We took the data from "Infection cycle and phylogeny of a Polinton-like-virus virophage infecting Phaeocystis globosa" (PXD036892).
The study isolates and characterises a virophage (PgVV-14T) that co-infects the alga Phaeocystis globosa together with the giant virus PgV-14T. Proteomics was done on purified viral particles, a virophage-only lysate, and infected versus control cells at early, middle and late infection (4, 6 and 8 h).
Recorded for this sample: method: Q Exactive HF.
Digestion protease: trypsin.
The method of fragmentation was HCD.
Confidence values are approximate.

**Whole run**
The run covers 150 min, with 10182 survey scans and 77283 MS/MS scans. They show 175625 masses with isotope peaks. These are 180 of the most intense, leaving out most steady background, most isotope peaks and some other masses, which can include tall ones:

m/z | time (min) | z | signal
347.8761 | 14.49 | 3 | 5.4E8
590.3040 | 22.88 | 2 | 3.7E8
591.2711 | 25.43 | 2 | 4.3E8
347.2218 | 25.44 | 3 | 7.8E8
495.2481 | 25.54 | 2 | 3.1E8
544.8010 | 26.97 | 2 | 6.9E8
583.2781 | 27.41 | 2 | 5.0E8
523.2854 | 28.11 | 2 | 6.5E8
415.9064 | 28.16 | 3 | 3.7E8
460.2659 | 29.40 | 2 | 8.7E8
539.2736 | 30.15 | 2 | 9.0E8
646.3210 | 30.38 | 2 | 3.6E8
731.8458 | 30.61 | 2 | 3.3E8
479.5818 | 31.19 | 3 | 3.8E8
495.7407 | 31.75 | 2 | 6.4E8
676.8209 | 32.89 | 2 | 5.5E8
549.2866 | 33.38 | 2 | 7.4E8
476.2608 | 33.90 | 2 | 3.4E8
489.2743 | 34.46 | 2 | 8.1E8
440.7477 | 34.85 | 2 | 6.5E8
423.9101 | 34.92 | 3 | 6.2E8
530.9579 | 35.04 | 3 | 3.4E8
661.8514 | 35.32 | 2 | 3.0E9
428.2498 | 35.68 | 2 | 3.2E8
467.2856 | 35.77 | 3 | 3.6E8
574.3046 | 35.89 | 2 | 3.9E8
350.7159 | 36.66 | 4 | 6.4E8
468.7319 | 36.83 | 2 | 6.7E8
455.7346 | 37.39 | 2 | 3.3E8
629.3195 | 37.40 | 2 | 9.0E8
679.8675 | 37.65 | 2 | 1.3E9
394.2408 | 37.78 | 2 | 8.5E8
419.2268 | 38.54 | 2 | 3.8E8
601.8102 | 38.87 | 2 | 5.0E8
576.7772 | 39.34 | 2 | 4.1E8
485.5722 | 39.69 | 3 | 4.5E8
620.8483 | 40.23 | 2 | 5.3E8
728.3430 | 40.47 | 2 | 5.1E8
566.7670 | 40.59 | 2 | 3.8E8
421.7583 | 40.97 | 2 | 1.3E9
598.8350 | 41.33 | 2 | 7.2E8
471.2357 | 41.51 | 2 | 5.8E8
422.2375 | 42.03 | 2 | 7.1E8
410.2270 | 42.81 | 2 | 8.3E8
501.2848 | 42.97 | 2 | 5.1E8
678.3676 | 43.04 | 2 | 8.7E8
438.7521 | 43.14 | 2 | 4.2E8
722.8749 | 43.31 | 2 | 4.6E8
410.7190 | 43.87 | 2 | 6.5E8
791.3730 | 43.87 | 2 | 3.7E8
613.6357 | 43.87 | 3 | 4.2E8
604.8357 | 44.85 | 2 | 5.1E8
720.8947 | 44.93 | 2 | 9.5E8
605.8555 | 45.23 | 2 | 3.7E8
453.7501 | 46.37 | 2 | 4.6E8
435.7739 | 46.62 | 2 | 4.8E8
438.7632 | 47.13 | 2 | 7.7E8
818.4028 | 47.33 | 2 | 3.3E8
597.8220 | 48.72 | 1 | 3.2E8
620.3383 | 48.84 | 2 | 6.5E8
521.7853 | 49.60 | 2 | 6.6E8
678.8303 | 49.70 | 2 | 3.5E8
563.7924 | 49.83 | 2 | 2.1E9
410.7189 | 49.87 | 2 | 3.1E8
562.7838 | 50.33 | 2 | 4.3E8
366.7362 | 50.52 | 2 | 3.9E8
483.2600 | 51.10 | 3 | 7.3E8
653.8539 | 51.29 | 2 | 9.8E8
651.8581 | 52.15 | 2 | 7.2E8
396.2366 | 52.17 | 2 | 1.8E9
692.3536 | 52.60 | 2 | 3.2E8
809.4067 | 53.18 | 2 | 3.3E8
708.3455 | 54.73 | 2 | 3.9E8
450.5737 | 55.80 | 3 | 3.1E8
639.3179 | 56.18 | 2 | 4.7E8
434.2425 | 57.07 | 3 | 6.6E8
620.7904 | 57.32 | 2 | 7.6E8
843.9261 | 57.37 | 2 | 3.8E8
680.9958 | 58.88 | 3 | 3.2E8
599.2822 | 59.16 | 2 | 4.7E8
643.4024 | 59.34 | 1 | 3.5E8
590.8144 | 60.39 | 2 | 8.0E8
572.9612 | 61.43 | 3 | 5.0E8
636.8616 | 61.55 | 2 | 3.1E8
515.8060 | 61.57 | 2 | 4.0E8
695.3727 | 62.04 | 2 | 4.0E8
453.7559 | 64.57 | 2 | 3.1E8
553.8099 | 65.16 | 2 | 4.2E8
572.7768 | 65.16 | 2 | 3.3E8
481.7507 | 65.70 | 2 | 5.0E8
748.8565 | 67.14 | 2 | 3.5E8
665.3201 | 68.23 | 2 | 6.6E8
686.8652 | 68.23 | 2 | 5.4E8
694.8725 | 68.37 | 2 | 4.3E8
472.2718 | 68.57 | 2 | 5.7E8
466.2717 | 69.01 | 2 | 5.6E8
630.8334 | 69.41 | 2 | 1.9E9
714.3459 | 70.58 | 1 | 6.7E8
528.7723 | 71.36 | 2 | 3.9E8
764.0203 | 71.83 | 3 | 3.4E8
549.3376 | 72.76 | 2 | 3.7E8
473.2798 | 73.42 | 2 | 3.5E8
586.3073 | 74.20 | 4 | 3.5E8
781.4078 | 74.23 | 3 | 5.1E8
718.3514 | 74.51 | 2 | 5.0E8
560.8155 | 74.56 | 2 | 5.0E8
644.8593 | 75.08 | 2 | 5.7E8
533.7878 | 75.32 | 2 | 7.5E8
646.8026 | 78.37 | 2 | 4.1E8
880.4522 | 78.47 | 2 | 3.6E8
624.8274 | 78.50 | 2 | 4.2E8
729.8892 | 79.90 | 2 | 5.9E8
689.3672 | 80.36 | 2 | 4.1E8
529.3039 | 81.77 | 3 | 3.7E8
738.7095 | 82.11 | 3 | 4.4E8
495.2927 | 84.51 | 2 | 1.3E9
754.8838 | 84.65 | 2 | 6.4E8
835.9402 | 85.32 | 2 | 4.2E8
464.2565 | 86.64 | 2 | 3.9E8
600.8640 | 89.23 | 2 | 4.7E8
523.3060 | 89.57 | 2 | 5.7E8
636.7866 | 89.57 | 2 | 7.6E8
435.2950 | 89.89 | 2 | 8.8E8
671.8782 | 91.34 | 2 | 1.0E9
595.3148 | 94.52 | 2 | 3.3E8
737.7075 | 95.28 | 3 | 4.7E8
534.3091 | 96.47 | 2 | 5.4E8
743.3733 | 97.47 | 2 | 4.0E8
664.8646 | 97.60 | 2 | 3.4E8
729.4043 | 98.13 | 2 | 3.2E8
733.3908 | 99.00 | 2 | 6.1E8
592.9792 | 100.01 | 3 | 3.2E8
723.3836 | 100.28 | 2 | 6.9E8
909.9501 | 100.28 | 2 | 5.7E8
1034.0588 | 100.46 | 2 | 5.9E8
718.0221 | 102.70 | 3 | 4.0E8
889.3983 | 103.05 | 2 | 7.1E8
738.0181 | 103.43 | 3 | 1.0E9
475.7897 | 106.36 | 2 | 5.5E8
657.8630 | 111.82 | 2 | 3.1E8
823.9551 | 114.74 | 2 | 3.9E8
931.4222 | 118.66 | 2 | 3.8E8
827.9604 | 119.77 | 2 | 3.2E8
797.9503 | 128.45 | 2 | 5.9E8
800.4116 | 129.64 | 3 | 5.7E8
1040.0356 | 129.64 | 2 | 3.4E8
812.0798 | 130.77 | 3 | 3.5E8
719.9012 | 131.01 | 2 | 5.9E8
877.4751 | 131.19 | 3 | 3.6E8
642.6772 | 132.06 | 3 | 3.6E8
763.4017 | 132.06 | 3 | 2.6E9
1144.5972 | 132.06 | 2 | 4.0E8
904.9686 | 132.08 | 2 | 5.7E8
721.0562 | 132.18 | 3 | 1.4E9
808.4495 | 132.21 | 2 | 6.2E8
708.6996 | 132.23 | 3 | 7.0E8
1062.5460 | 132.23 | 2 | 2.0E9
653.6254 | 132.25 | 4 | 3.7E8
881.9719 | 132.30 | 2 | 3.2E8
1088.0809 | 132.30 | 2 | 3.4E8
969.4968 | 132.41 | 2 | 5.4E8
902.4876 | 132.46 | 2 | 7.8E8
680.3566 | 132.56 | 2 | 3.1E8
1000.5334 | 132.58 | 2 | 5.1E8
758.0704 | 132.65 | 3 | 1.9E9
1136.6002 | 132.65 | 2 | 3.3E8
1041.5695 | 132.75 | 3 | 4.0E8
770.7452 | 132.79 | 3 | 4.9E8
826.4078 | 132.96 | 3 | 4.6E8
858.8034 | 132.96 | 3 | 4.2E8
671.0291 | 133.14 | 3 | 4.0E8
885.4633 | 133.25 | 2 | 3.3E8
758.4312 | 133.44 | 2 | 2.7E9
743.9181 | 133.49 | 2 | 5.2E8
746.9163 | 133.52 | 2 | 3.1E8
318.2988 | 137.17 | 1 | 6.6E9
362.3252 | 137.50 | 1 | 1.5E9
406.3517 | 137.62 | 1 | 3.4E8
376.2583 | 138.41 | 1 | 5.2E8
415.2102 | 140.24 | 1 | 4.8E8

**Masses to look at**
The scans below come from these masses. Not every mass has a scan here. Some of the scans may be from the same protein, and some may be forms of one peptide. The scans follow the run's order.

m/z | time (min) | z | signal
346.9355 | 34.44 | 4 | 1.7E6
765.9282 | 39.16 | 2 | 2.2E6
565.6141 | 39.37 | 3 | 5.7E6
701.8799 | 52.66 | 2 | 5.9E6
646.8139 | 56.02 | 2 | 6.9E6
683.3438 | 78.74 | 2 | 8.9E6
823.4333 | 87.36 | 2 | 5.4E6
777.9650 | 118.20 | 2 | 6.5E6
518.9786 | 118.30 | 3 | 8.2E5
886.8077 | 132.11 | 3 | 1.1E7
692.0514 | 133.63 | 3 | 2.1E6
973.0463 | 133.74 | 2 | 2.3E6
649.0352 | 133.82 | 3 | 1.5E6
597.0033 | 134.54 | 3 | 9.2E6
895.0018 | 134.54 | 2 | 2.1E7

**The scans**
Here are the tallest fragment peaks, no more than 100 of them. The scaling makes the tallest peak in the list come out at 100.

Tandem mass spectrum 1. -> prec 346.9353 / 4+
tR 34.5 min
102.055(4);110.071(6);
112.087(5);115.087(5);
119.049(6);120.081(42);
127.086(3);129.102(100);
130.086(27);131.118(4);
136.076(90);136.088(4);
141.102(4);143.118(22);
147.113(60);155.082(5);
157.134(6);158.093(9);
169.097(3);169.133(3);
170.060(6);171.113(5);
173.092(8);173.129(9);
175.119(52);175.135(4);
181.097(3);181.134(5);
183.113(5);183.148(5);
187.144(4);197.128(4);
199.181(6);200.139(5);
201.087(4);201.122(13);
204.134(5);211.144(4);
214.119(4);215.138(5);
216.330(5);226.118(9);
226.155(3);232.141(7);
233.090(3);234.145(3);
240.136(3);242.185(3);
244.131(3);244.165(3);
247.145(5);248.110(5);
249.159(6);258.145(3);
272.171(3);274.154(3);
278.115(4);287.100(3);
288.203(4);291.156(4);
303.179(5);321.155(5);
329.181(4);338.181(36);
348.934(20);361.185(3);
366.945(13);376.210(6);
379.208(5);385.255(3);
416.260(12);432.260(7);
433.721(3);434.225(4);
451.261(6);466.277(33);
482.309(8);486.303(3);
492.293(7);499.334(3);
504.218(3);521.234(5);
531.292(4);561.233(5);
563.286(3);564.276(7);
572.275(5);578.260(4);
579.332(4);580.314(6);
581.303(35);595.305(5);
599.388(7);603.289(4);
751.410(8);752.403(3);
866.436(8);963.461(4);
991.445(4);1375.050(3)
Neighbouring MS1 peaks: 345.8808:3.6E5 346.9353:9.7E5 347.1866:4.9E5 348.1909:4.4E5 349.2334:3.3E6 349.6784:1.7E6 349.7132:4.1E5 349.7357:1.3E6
ID: IKYNDGLDKYR
Confidence: secure
Fragment matches: R-NH3 immonium (112.087) | Y immonium (136.076) | y(1)-NH3 (158.093) | y(1) (175.119) | b(2) (242.185) | int(NDG) (287.100) | y(4)^2+ (291.156) | y(2)-NH3 (321.155) | y(2) (338.181) | y(6)^2+ (376.210) | y(7)^2+ (433.721) | y(3) (466.277) | int(KYND) (521.234) | y(4)-NH3 (564.276) | y(9)^2+ (572.275) | y(4) (581.303) | y(6) (751.410) | y(7) (866.436)

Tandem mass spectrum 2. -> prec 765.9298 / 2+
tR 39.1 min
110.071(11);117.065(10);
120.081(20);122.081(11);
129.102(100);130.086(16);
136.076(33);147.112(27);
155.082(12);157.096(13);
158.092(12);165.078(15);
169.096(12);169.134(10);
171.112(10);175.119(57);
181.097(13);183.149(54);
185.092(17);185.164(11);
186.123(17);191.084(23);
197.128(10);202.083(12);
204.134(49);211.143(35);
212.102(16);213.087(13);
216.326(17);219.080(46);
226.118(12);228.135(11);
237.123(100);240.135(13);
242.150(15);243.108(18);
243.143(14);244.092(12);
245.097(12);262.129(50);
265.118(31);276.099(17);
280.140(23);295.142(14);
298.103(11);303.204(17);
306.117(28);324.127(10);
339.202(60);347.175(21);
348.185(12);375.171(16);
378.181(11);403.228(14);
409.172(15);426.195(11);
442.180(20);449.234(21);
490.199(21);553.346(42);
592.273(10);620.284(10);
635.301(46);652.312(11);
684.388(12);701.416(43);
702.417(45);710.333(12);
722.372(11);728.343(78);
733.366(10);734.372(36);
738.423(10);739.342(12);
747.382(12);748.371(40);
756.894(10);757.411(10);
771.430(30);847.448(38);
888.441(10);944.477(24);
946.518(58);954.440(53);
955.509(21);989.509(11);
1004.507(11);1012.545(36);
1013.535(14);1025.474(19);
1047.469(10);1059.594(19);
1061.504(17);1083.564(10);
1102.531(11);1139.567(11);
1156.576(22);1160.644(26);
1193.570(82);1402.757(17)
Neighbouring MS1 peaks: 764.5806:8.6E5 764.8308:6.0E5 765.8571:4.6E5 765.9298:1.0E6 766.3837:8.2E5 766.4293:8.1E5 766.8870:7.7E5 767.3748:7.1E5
ID: KNQTIVLVGETGSGK
Confidence: secure
Fragment matches: y(1)-H2O (129.102) | y(1)-NH3 (130.086) | y(1) (147.112) | y(2)-H2O (186.123) | y(2) (204.134) | b(2)-NH3 (226.118) | b(2) (243.143) | y(4) (348.185) | y(5) (449.234) | y(7) (635.301) | y(8) (734.372) | parent-NH3^2+ (757.411) | y(9) (847.448) | y(10) (946.518) | y(11) (1059.594) | y(12) (1160.644) | y(14) (1402.757)

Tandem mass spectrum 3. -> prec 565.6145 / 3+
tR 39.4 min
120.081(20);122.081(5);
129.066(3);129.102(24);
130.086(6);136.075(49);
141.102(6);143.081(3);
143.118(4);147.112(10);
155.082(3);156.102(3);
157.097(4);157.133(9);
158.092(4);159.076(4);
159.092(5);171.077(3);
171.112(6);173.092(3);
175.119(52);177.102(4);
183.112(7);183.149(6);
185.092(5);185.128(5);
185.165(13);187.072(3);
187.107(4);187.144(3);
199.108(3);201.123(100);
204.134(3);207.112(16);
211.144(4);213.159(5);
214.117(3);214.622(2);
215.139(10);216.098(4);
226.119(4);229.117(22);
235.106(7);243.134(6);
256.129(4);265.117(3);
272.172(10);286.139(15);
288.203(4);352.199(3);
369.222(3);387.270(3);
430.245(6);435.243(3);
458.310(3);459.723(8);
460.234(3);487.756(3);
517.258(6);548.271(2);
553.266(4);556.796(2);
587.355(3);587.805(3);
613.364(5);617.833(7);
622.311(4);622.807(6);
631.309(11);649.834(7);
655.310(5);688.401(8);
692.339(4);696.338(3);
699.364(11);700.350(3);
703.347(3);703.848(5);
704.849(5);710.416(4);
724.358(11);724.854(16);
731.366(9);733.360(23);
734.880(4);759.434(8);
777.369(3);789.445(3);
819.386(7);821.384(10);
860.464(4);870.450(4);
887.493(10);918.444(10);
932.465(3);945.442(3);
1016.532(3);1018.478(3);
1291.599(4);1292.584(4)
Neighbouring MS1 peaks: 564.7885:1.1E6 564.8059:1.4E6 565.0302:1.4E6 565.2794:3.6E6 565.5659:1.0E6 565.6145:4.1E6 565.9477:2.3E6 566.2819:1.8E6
ID: DLGFSAEDRGESVRR selected as M+1
Confidence: secure
Fragment matches: F immonium (120.081) | y(1)-NH3 (158.092) | y(1) (175.119) | a(2) (201.123) | b(2) (229.117) | b(3) (286.139) | y(6)^2+ (352.199) | y(7)^2+ (430.245) | y(8)^2+ (487.756) | y(10)^2+ (587.805) | y(11)-H2O^2+ (622.311) | y(11)-NH3^2+ (622.807) | y(11)^2+ (631.309) | y(12)-NH3^2+ (696.338) | y(12)^2+ (704.849) | y(13)-H2O^2+ (724.358) | y(13)-NH3^2+ (724.854) | y(13)^2+ (733.360)

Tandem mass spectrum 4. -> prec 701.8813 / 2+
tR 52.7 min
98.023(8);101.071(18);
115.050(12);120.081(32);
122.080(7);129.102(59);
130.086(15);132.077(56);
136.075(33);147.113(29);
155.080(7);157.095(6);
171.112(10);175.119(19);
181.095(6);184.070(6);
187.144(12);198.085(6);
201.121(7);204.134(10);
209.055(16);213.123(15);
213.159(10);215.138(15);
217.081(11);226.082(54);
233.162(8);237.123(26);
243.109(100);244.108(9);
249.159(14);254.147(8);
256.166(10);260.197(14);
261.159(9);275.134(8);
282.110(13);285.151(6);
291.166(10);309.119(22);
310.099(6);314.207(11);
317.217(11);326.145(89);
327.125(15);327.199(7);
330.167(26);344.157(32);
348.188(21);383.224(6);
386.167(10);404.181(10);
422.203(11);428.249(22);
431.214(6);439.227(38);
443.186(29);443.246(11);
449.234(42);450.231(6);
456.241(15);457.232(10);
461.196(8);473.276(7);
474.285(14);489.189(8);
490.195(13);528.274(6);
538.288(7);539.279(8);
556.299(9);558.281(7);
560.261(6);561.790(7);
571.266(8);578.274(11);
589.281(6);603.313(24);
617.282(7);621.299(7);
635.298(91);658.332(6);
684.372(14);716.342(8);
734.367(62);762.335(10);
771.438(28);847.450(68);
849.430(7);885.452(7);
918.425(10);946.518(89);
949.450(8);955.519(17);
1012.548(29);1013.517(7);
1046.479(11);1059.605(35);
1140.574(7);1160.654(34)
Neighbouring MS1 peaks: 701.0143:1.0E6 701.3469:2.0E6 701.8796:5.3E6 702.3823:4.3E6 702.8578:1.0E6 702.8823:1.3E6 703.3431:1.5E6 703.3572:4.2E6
Against scan 2, this peptide measures about 128.10 Da lighter. Recurring here: scan 2's y(4), y(5), y(7), y(8), y(9), y(10), y(11) and y(12).
ID: NQTIVLVGETGSGK
Confidence: secure
Fragment matches: Q immonium (101.071) | y(1)-H2O (129.102) | y(1)-NH3 (130.086) | y(1) (147.113) | int(VG) (157.095) | int(TI-CO) (187.144) | y(2) (204.134) | int(IV) (213.159) | int(TI) (215.138) | b(2)-NH3 (226.082) | b(2) (243.109) | y(3) (291.166) | int(TIV) (314.207) | b(3)-H2O (326.145) | b(3)-NH3 (327.125) | b(3) (344.157) | y(4) (348.188) | b(4)-H2O (439.227) | y(5) (449.234) | b(5)-NH3 (539.279) | y(6)-H2O (560.261) | y(6) (578.274) | y(7)-H2O (617.282) | y(7) (635.298) | y(8) (734.367) | y(9) (847.450) | y(10) (946.518) | y(11) (1059.605) | y(12) (1160.654)

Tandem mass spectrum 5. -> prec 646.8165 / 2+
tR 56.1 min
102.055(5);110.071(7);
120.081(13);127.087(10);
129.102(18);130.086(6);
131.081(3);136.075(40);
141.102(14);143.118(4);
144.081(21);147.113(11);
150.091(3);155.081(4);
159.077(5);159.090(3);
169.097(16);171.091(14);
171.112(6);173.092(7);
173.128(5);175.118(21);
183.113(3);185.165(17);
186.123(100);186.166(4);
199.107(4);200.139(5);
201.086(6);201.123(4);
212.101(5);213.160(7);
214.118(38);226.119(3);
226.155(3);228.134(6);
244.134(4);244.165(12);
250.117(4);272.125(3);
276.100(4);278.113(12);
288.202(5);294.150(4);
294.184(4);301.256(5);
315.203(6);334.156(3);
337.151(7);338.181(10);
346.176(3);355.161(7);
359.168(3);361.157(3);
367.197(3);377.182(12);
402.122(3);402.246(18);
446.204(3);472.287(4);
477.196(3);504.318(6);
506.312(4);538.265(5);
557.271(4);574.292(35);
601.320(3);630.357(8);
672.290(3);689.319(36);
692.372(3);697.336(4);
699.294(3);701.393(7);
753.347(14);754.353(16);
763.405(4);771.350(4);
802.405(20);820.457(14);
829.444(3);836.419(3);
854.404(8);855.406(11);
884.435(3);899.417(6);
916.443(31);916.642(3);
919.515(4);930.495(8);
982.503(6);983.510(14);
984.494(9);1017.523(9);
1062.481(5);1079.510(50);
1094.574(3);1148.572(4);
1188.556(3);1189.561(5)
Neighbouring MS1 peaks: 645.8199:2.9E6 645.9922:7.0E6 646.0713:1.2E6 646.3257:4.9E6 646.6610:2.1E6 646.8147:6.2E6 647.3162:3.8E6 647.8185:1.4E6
ID: NVYNIDGDNLR
Confidence: secure
Fragment matches: Y immonium (136.075) | y(1) (175.118) | a(2) (186.123) | int(NI-CO) (200.139) | b(2) (214.118) | int(NI) (228.134) | int(YN-CO) (250.117) | int(YN) (278.113) | y(2) (288.202) | b(3)-H2O (359.168) | b(3) (377.182) | int(DGDN) (402.122) | y(3) (402.246) | y(5)-NH3 (557.271) | y(5) (574.292) | y(6)-NH3 (672.290) | y(6) (689.319) | y(7) (802.405) | y(8)-NH3 (899.417) | y(8) (916.443) | y(9)-NH3 (1062.481) | y(9) (1079.510)

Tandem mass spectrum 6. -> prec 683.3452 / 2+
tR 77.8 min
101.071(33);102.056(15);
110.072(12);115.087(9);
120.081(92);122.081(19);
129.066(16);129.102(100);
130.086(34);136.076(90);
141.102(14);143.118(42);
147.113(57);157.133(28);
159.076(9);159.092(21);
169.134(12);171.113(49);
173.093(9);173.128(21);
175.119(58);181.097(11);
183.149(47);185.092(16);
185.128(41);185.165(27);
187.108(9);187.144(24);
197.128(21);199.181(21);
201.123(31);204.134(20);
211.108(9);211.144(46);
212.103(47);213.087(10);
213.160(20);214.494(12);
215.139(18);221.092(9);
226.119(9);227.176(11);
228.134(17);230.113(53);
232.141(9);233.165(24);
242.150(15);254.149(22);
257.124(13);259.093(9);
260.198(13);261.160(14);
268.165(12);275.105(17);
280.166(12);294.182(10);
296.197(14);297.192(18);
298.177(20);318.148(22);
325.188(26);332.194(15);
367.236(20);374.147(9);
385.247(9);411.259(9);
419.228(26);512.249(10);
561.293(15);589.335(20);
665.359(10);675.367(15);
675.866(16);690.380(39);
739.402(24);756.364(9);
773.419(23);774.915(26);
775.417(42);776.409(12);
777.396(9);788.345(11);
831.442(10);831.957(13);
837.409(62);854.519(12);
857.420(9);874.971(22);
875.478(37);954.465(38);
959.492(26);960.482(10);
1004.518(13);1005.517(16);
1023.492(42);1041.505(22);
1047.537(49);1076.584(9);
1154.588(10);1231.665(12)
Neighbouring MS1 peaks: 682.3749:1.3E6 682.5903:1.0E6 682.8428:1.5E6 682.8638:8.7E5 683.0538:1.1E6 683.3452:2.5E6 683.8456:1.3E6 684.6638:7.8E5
ID: GATLWM[Oxidation]TGLSGAGK
Confidence: secure
Fragment matches: a(2) (101.071) | b(2) (129.066) | y(1)-H2O (129.102) | y(1)-NH3 (130.086) | y(1) (147.113) | W immonium (159.092) | y(2)-NH3 (187.108) | y(2) (204.134) | b(3)-H2O (212.103) | b(3) (230.113) | b(4)-H2O (325.188) | y(4) (332.194) | y(5) (419.228) | y(10)^2+ (512.249) | y(7) (589.335) | y(8) (690.380) | y(9)-CH4SO (773.419) | y(9) (837.409) | y(10)-CH4SO (959.492) | y(10) (1023.492)

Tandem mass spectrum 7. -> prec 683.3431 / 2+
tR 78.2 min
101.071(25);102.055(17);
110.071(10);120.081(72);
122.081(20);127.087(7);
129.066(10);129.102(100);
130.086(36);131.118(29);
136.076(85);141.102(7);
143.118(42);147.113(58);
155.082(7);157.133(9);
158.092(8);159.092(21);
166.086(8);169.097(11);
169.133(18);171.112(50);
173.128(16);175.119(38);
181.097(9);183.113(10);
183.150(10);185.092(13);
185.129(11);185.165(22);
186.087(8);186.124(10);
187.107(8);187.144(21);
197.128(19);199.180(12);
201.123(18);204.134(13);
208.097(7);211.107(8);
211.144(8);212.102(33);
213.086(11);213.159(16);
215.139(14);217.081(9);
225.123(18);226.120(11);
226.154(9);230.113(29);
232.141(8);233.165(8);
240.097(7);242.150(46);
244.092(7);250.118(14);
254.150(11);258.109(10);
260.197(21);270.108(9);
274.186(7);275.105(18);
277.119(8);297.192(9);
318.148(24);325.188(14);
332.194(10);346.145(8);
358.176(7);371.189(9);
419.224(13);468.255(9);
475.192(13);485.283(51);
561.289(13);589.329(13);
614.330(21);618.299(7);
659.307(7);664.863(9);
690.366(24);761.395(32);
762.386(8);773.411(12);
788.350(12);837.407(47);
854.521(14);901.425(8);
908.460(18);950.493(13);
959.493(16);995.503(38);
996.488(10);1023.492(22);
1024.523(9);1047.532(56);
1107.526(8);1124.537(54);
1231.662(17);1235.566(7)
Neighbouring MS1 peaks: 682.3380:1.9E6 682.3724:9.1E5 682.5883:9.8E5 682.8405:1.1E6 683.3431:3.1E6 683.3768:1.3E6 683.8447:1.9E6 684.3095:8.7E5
Same precursor as scan 6 and at about the same time. Recurring here: scan 6's b(3), y(1), y(2), y(4), y(5), y(7), y(9) and y(10).
ID: GATLWM[Oxidation]TGLSGAGK
Confidence: secure
Fragment matches: a(2) (101.071) | b(2) (129.066) | y(1)-H2O (129.102) | y(1)-NH3 (130.086) | y(1) (147.113) | W immonium (159.092) | y(2)-H2O (186.124) | y(2)-NH3 (187.107) | y(2) (204.134) | b(3)-H2O (212.102) | b(3) (230.113) | b(4)-H2O (325.188) | y(4) (332.194) | y(5) (419.224) | y(7) (589.329) | y(9)-CH4SO (773.411) | y(9) (837.407) | y(10)-CH4SO (959.493) | y(10) (1023.492)

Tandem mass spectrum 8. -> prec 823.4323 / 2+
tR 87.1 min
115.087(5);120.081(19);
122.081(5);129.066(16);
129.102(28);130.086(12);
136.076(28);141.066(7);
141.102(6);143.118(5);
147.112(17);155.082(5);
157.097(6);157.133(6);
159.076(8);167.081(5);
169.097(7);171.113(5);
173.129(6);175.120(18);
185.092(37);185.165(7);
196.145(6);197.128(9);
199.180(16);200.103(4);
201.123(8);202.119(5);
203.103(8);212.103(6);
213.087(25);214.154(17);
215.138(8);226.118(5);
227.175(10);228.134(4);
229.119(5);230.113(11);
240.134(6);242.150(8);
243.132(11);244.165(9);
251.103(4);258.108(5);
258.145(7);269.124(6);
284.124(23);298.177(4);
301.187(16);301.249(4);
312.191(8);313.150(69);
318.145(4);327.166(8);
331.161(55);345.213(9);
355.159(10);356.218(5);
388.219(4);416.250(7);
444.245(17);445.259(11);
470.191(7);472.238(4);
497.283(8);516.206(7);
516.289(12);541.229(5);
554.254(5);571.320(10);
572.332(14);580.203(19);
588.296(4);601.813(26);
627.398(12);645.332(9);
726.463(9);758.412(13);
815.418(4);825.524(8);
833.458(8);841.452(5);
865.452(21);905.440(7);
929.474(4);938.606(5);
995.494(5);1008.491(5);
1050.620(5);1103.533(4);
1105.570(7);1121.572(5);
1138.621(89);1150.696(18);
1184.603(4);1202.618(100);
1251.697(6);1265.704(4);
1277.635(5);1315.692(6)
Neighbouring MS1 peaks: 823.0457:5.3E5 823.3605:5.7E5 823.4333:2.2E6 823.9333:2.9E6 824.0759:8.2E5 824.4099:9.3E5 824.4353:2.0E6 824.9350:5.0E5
ID: TTQIPSLM[Oxidation]LEAGVNR
Confidence: secure
Fragment matches: y(1) (175.120) | b(2)-H2O (185.092) | b(2) (203.103) | int(AGV) (228.134) | int(EAG) (258.108) | int(IPS) (298.177) | b(3)-H2O (313.150) | b(3) (331.161) | a(4) (416.250) | b(4) (444.245) | y(5) (516.289) | y(11)^2+ (601.813) | y(6) (645.332) | y(7) (758.412) | y(8)-CH4SO (841.452) | y(10) (1105.570) | y(11)-CH4SO (1138.621) | y(11) (1202.618) | y(12)-CH4SO (1251.697) | y(12) (1315.692)

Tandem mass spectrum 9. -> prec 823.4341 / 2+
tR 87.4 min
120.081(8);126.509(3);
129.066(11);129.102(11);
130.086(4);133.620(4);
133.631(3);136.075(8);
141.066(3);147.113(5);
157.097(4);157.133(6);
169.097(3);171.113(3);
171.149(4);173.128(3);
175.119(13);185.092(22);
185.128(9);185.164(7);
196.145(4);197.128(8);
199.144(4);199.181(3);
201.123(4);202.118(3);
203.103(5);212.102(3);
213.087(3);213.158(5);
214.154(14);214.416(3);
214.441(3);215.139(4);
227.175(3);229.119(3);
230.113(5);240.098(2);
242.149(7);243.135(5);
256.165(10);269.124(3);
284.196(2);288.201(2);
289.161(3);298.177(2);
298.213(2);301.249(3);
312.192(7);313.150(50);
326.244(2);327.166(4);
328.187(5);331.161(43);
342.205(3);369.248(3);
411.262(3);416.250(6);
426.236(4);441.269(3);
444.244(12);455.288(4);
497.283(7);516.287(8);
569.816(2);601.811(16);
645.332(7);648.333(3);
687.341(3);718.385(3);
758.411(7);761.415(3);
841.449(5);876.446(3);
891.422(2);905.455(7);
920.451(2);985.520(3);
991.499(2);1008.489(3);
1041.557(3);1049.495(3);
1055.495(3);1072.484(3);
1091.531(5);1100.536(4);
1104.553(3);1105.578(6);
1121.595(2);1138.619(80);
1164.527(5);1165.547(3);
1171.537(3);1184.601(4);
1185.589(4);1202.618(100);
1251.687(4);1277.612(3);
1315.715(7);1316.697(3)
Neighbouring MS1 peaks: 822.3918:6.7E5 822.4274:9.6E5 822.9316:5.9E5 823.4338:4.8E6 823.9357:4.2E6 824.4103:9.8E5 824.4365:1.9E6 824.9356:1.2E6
The same precursor as scan 8 and at about the same time. Shared peaks include that scan's y(1), y(5), y(6), y(7), y(10), y(11), y(11)^2+ and y(12).
ID: TTQIPSLM[Oxidation]LEAGVNR
Confidence: secure
Fragment matches: int(AG) (129.066) | int(GV-CO) (129.102) | int(GV) (157.097) | int(SL-CO) (173.128) | y(1) (175.119) | b(2)-H2O (185.092) | int(SL) (201.123) | int(TQ-CO) (202.118) | b(2) (203.103) | int(TQ-H2O) (212.102) | int(QI-CO) (214.154) | int(LE-CO) (215.139) | int(TQ) (230.113) | int(QI) (242.149) | int(LE) (243.135) | y(2) (289.161) | int(IPS) (298.177) | b(3)-H2O (313.150) | b(3) (331.161) | int(IPSL) (411.262) | a(4) (416.250) | b(4)-H2O (426.236) | b(4) (444.244) | y(5) (516.287) | y(11)-CH4SO^2+ (569.816) | y(11)^2+ (601.811) | y(6) (645.332) | int(PSLM[Oxidation]LE) (687.341) | y(7) (758.411) | y(8)-CH4SO (841.449) | y(8) (905.455) | y(10) (1105.578) | y(11)-CH4SO (1138.619) | b(11)-NH3 (1184.601) | y(11)-NH3 (1185.589) | y(11) (1202.618) | y(12) (1315.715)

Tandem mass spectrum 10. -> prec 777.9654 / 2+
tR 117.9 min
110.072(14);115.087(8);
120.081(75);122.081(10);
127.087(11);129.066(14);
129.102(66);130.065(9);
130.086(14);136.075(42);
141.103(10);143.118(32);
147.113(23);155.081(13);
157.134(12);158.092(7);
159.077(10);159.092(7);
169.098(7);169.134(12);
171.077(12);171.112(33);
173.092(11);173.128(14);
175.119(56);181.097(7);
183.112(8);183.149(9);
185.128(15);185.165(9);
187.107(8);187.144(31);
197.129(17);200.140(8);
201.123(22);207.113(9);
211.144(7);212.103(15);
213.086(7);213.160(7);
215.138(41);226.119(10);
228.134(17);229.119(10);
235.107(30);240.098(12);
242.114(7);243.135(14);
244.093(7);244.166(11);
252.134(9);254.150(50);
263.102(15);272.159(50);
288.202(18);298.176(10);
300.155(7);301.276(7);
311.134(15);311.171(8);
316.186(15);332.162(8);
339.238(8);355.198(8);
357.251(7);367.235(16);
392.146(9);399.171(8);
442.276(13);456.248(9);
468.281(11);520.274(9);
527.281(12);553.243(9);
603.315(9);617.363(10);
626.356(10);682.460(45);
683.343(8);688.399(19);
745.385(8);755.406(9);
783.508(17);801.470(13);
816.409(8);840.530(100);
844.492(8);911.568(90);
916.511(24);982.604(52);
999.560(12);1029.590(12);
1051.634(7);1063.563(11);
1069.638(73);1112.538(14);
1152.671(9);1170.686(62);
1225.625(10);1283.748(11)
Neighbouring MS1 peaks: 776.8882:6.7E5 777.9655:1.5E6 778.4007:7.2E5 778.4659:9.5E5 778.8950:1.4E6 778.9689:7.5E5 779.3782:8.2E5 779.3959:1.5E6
ID: AVTLTSAAGTPLAILR
Confidence: secure
Fragment matches: int(AG) (129.066) | a(2) (143.118) | int(LA-CO) (157.134) | y(1)-NH3 (158.092) | int(SA) (159.077) | b(2) (171.112) | int(VT-CO) (173.128) | y(1) (175.119) | int(VT-H2O) (183.112) | int(PL-CO) (183.149) | int(LA) (185.128) | int(TL-CO) (187.144) | int(TL-H2O) (197.129) | int(VT) (201.123) | int(PL) (211.144) | int(TL) (215.138) | a(3) (244.166) | b(3)-H2O (254.150) | b(3) (272.159) | y(2) (288.202) | int(TLT-H2O) (298.176) | int(TLT) (316.186) | b(4)-H2O (367.235) | b(5)-H2O (468.281) | b(7)-H2O (626.356) | y(6) (682.460) | y(7) (783.508) | y(8) (840.530) | y(9) (911.568) | y(10) (982.604) | y(11)-H2O (1051.634) | y(11) (1069.638) | y(12)-H2O (1152.671) | y(12) (1170.686)

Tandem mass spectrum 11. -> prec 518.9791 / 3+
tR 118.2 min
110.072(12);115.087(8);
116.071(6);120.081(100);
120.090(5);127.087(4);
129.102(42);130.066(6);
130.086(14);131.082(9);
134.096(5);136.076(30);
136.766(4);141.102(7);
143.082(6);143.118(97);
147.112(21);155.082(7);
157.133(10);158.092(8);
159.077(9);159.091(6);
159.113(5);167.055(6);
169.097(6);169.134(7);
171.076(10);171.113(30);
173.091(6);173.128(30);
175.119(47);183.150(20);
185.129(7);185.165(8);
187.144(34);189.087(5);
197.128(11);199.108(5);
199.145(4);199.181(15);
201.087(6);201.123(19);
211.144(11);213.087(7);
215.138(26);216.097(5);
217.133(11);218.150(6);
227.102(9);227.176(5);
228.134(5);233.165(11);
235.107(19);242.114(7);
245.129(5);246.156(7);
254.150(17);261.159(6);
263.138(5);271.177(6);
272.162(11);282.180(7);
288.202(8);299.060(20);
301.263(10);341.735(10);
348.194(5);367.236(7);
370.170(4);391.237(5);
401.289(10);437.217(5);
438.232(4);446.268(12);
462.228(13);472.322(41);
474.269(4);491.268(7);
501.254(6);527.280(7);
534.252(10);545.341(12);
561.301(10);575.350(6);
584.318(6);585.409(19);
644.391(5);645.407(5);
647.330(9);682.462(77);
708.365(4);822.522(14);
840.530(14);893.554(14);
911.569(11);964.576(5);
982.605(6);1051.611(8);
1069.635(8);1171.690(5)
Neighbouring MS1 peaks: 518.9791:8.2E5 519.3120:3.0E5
The same neutral mass as scan 10, in a different charge state and at about the same time. Recurring here: scan 10's b(3), y(1), y(2), y(6), y(8), y(9), y(10) and y(11).
ID: AVTLTSAAGTPLAILR
Confidence: secure
Fragment matches: a(2) (143.118) | y(1)-NH3 (158.092) | b(2) (171.113) | y(1) (175.119) | b(3)-H2O (254.150) | y(2)-NH3 (271.177) | b(3) (272.162) | int(PLA) (282.180) | y(2) (288.202) | y(6)^2+ (341.735) | b(4)-H2O (367.236) | y(3) (401.289) | y(4) (472.322) | y(5) (585.409) | y(6) (682.462) | y(8)-H2O (822.522) | y(8) (840.530) | y(9)-H2O (893.554) | y(9) (911.569) | y(10) (982.605) | y(11) (1069.635)

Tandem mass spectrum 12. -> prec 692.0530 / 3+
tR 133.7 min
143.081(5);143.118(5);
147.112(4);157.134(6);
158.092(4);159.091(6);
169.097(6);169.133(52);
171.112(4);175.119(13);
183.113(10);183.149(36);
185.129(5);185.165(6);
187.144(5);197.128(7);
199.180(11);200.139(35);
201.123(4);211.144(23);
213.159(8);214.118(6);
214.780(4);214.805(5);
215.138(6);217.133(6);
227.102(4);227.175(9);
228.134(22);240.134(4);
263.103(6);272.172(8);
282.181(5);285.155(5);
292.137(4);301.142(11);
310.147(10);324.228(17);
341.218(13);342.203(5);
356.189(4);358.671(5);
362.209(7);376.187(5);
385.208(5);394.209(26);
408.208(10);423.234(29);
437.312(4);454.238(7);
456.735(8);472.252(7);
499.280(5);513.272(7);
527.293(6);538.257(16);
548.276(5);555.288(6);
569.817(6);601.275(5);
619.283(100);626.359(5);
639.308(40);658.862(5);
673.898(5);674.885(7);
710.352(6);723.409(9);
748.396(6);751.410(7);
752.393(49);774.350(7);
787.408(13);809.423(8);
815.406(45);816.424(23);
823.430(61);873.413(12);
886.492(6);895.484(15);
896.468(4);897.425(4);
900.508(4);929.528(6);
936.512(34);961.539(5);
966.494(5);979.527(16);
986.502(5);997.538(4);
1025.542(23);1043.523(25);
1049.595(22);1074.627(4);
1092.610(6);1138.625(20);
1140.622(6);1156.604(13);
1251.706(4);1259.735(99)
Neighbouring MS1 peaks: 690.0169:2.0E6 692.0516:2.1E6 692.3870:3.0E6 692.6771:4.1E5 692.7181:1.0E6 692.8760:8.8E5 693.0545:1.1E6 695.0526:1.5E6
ID: ERVSM[Oxidation]PVPILLAITDFTR
Confidence: secure
Fragment matches: int(LA-CO) (157.134) | y(1)-NH3 (158.092) | int(PV-CO) (169.133) | y(1) (175.119) | int(PI-CO) (183.149) | int(LA) (185.129) | int(IT-CO) (187.144) | int(PV) (197.128) | int(IL-CO) (199.180) | int(PI) (211.144) | int(IT) (215.138) | int(IL) (227.175) | int(DF) (263.103) | b(5)-H2O^2+ (301.142) | b(5)^2+ (310.147) | int(PIL) (324.228) | b(6)^2+ (358.671) | b(7)^2+ (408.208) | y(3) (423.234) | int(PILL) (437.312) | b(4)-H2O (454.238) | b(8)^2+ (456.735) | b(4) (472.252) | b(9)^2+ (513.272) | y(4) (538.257) | b(5)-CH4SO (555.288) | b(10)^2+ (569.817) | b(5)-H2O (601.275) | b(5) (619.283) | b(11)^2+ (626.359) | y(5) (639.308) | b(7)-CH4SO (751.410) | y(6) (752.393) | a(7) (787.408) | b(7) (815.406) | y(7) (823.430) | y(16)-NH3^2+ (886.492) | y(8) (936.512) | b(9)-CH4SO (961.539) | b(9) (1025.542) | y(9) (1049.595) | b(10)-CH4SO (1074.627) | b(10) (1138.625) | b(11) (1251.706) | y(11) (1259.735)

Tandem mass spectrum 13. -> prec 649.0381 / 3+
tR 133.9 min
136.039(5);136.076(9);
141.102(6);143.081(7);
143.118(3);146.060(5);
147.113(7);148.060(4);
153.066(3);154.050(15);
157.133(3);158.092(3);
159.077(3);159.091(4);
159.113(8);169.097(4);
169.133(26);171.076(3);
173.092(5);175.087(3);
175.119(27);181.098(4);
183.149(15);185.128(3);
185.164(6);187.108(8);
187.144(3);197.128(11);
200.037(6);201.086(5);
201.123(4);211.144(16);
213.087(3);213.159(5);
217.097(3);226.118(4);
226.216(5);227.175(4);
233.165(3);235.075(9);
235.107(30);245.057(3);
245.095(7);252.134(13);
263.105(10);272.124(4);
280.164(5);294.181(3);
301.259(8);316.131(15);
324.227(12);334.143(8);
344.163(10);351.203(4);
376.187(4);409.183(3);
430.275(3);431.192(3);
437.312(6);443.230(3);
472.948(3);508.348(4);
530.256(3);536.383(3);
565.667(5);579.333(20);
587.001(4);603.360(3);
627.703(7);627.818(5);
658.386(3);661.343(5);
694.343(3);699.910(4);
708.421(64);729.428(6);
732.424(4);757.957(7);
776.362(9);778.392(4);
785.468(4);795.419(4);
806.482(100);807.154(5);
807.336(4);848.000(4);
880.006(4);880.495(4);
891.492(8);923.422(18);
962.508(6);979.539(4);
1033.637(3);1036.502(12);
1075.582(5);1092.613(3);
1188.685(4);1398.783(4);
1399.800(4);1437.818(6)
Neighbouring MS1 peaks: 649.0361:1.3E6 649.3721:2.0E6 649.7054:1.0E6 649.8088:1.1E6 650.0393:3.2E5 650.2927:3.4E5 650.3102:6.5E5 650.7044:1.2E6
ID: VSM[Oxidation]PVPILLAITDFTRR
Confidence: secure
Fragment matches: y(1)-NH3 (158.092) | a(2) (159.113) | b(2)-H2O (169.097) | y(1) (175.119) | b(2) (187.108) | int(PVP) (294.181) | b(3)-H2O (316.131) | int(PIL) (324.227) | b(3) (334.143) | int(M[Oxidation]PV) (344.163) | b(4) (431.192) | int(PILL) (437.312) | int(PILLA) (508.348) | b(5) (530.256) | y(4) (579.333) | y(15)^3+ (587.001) | y(10)^2+ (603.360) | parent-CH4SO^3+ (627.703) | y(12)-NH3^2+ (699.910) | y(12)^2+ (708.421) | y(13)^2+ (757.957) | y(6)-NH3 (778.392) | y(6) (795.419) | y(14)^2+ (806.482) | y(15)-CH4SO^2+ (848.000) | y(15)^2+ (880.006) | y(8)-NH3 (962.508) | y(8) (979.539) | y(9)-NH3 (1075.582) | y(9) (1092.613) | y(10)-NH3 (1188.685)

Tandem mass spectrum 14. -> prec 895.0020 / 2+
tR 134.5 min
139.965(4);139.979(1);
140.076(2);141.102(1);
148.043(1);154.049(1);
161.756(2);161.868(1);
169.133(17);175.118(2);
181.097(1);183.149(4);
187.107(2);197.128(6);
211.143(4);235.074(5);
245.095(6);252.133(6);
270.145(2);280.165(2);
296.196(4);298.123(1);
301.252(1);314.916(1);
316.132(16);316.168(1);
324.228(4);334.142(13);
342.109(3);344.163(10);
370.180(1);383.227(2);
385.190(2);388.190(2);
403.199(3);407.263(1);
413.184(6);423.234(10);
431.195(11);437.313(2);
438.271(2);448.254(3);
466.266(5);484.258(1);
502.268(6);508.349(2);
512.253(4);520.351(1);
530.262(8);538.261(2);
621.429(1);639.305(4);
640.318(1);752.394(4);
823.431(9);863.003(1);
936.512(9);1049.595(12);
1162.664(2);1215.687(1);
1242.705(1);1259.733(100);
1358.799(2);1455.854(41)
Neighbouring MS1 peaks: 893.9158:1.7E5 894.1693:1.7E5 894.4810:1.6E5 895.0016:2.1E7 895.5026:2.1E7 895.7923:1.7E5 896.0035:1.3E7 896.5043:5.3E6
Relative to scan 13, this peptide measures about 156.10 Da lighter. Shared peaks include that scan's b(2), b(3), b(4), b(5) and y(1). Shifted by that mass: that scan's y(4) to 423.234 (y(3) here), y(6) to 639.305 (y(5) here), y(8) to 823.431 (y(7) here), y(9) to 936.512 (y(8) here).
ID: VSM[Oxidation]PVPILLAITDFTR
Confidence: secure
Fragment matches: int(PV-CO) (169.133) | y(1) (175.118) | int(PI-CO) (183.149) | b(2) (187.107) | int(PV) (197.128) | int(PI) (211.143) | int(SM[Oxidation]) (235.074) | int(M[Oxidation]P) (245.095) | b(3)-CH4SO (270.145) | b(3)-H2O (316.132) | int(PIL) (324.228) | b(3) (334.142) | int(M[Oxidation]PV) (344.163) | a(4) (403.199) | int(PVPI) (407.263) | b(4)-H2O (413.184) | y(3) (423.234) | b(4) (431.195) | int(PILL) (437.313) | b(5)-CH4SO (466.266) | a(5) (502.268) | int(PILLA) (508.349) | b(5)-H2O (512.253) | int(PVPIL) (520.351) | b(5) (530.262) | y(4) (538.261) | int(PILLAI) (621.429) | y(5) (639.305) | y(6) (752.394) | y(7) (823.431) | parent-CH4SO^2+ (863.003) | y(8) (936.512) | y(9) (1049.595) | y(11)-NH3 (1242.705) | y(11) (1259.733) | y(12) (1358.799) | y(13) (1455.854)

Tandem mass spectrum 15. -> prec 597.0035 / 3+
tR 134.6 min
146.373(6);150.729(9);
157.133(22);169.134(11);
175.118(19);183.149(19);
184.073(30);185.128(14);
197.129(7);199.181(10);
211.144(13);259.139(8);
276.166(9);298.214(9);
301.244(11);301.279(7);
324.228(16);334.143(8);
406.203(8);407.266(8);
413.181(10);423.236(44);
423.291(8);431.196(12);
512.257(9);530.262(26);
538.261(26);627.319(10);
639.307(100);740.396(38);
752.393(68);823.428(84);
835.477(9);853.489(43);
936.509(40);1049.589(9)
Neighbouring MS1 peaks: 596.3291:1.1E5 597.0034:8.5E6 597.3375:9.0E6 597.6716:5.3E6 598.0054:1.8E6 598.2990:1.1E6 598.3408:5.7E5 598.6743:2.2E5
Same neutral mass as scan 14, in a different charge state and at about the same time. The peaks in common include that scan's y(1), y(3), y(4), y(5), y(6), y(7), y(8) and y(9).
ID: VSM[Oxidation]PVPILLAITDFTR
Confidence: secure
Fragment matches: int(LA-CO) (157.133) | int(PV-CO) (169.134) | y(1) (175.118) | int(PI-CO) (183.149) | int(LA) (185.128) | int(PV) (197.129) | int(PI) (211.144) | y(2)-NH3 (259.139) | y(2) (276.166) | int(LLA) (298.214) | int(PIL) (324.228) | b(3) (334.143) | y(3)-NH3 (406.203) | int(PVPI) (407.266) | b(4)-H2O (413.181) | y(3) (423.236) | b(4) (431.196) | b(5)-H2O (512.257) | b(5) (530.262) | y(4) (538.261) | b(6) (627.319) | y(5) (639.307) | b(7) (740.396) | y(6) (752.393) | y(7) (823.428) | b(8)-H2O (835.477) | b(8) (853.489) | y(8) (936.509) | y(9) (1049.589)

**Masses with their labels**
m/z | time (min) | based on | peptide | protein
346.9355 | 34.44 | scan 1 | IKYNDGLDKYR | Adenylyl-sulfate kinase (A0A7S0HQZ9)
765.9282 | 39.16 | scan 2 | KNQTIVLVGETGSGK | RNA helicase (A0A7S0EIA0)
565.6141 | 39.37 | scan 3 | DLGFSAEDRGESVRR selected as M+1 | Adenylyl-sulfate kinase (A0A7S0HQZ9)
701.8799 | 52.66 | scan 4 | NQTIVLVGETGSGK | RNA helicase (A0A7S0EIA0)
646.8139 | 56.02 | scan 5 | NVYNIDGDNLR | Adenylyl-sulfate kinase (A0A7S0HQZ9)
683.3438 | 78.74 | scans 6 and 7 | GATLWM[Oxidation]TGLSGAGK | Adenylyl-sulfate kinase (A0A7S0HQZ9)
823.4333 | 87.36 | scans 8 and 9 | TTQIPSLM[Oxidation]LEAGVNR | RNA helicase (A0A7S0EIA0)
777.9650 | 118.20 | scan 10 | AVTLTSAAGTPLAILR | Adenylyl-sulfate kinase (A0A7S0HQZ9)
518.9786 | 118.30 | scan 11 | AVTLTSAAGTPLAILR | Adenylyl-sulfate kinase (A0A7S0HQZ9)
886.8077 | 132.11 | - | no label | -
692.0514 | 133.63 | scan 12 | ERVSM[Oxidation]PVPILLAITDFTR | Adenylyl-sulfate kinase (A0A7S0HQZ9)
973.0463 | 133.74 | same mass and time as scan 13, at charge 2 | VSM[Oxidation]PVPILLAITDFTRR | Adenylyl-sulfate kinase (A0A7S0HQZ9)
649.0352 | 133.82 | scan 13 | VSM[Oxidation]PVPILLAITDFTRR | Adenylyl-sulfate kinase (A0A7S0HQZ9)
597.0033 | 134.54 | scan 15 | VSM[Oxidation]PVPILLAITDFTR | Adenylyl-sulfate kinase (A0A7S0HQZ9)
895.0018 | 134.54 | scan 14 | VSM[Oxidation]PVPILLAITDFTR | Adenylyl-sulfate kinase (A0A7S0HQZ9)

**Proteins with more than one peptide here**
- Scans 1, 3, 5, 6, 7, 10, 11, 12, 13, 14 and 15: 8 peptides of Adenylyl-sulfate kinase (PANT1444_LOCUS11731, A0A7S0HQZ9, Phaeocystis antarctica). These scans cover residues 202-215, 233-243, 249-263, 485-503, 510-525 and 574-584 of its 1090 residues.
- Scans 2, 4, 8 and 9: 3 peptides of RNA helicase (PANT1444_LOCUS8794, A0A7S0EIA0, Phaeocystis antarctica). These scans cover residues 69-98 of its 155 residues.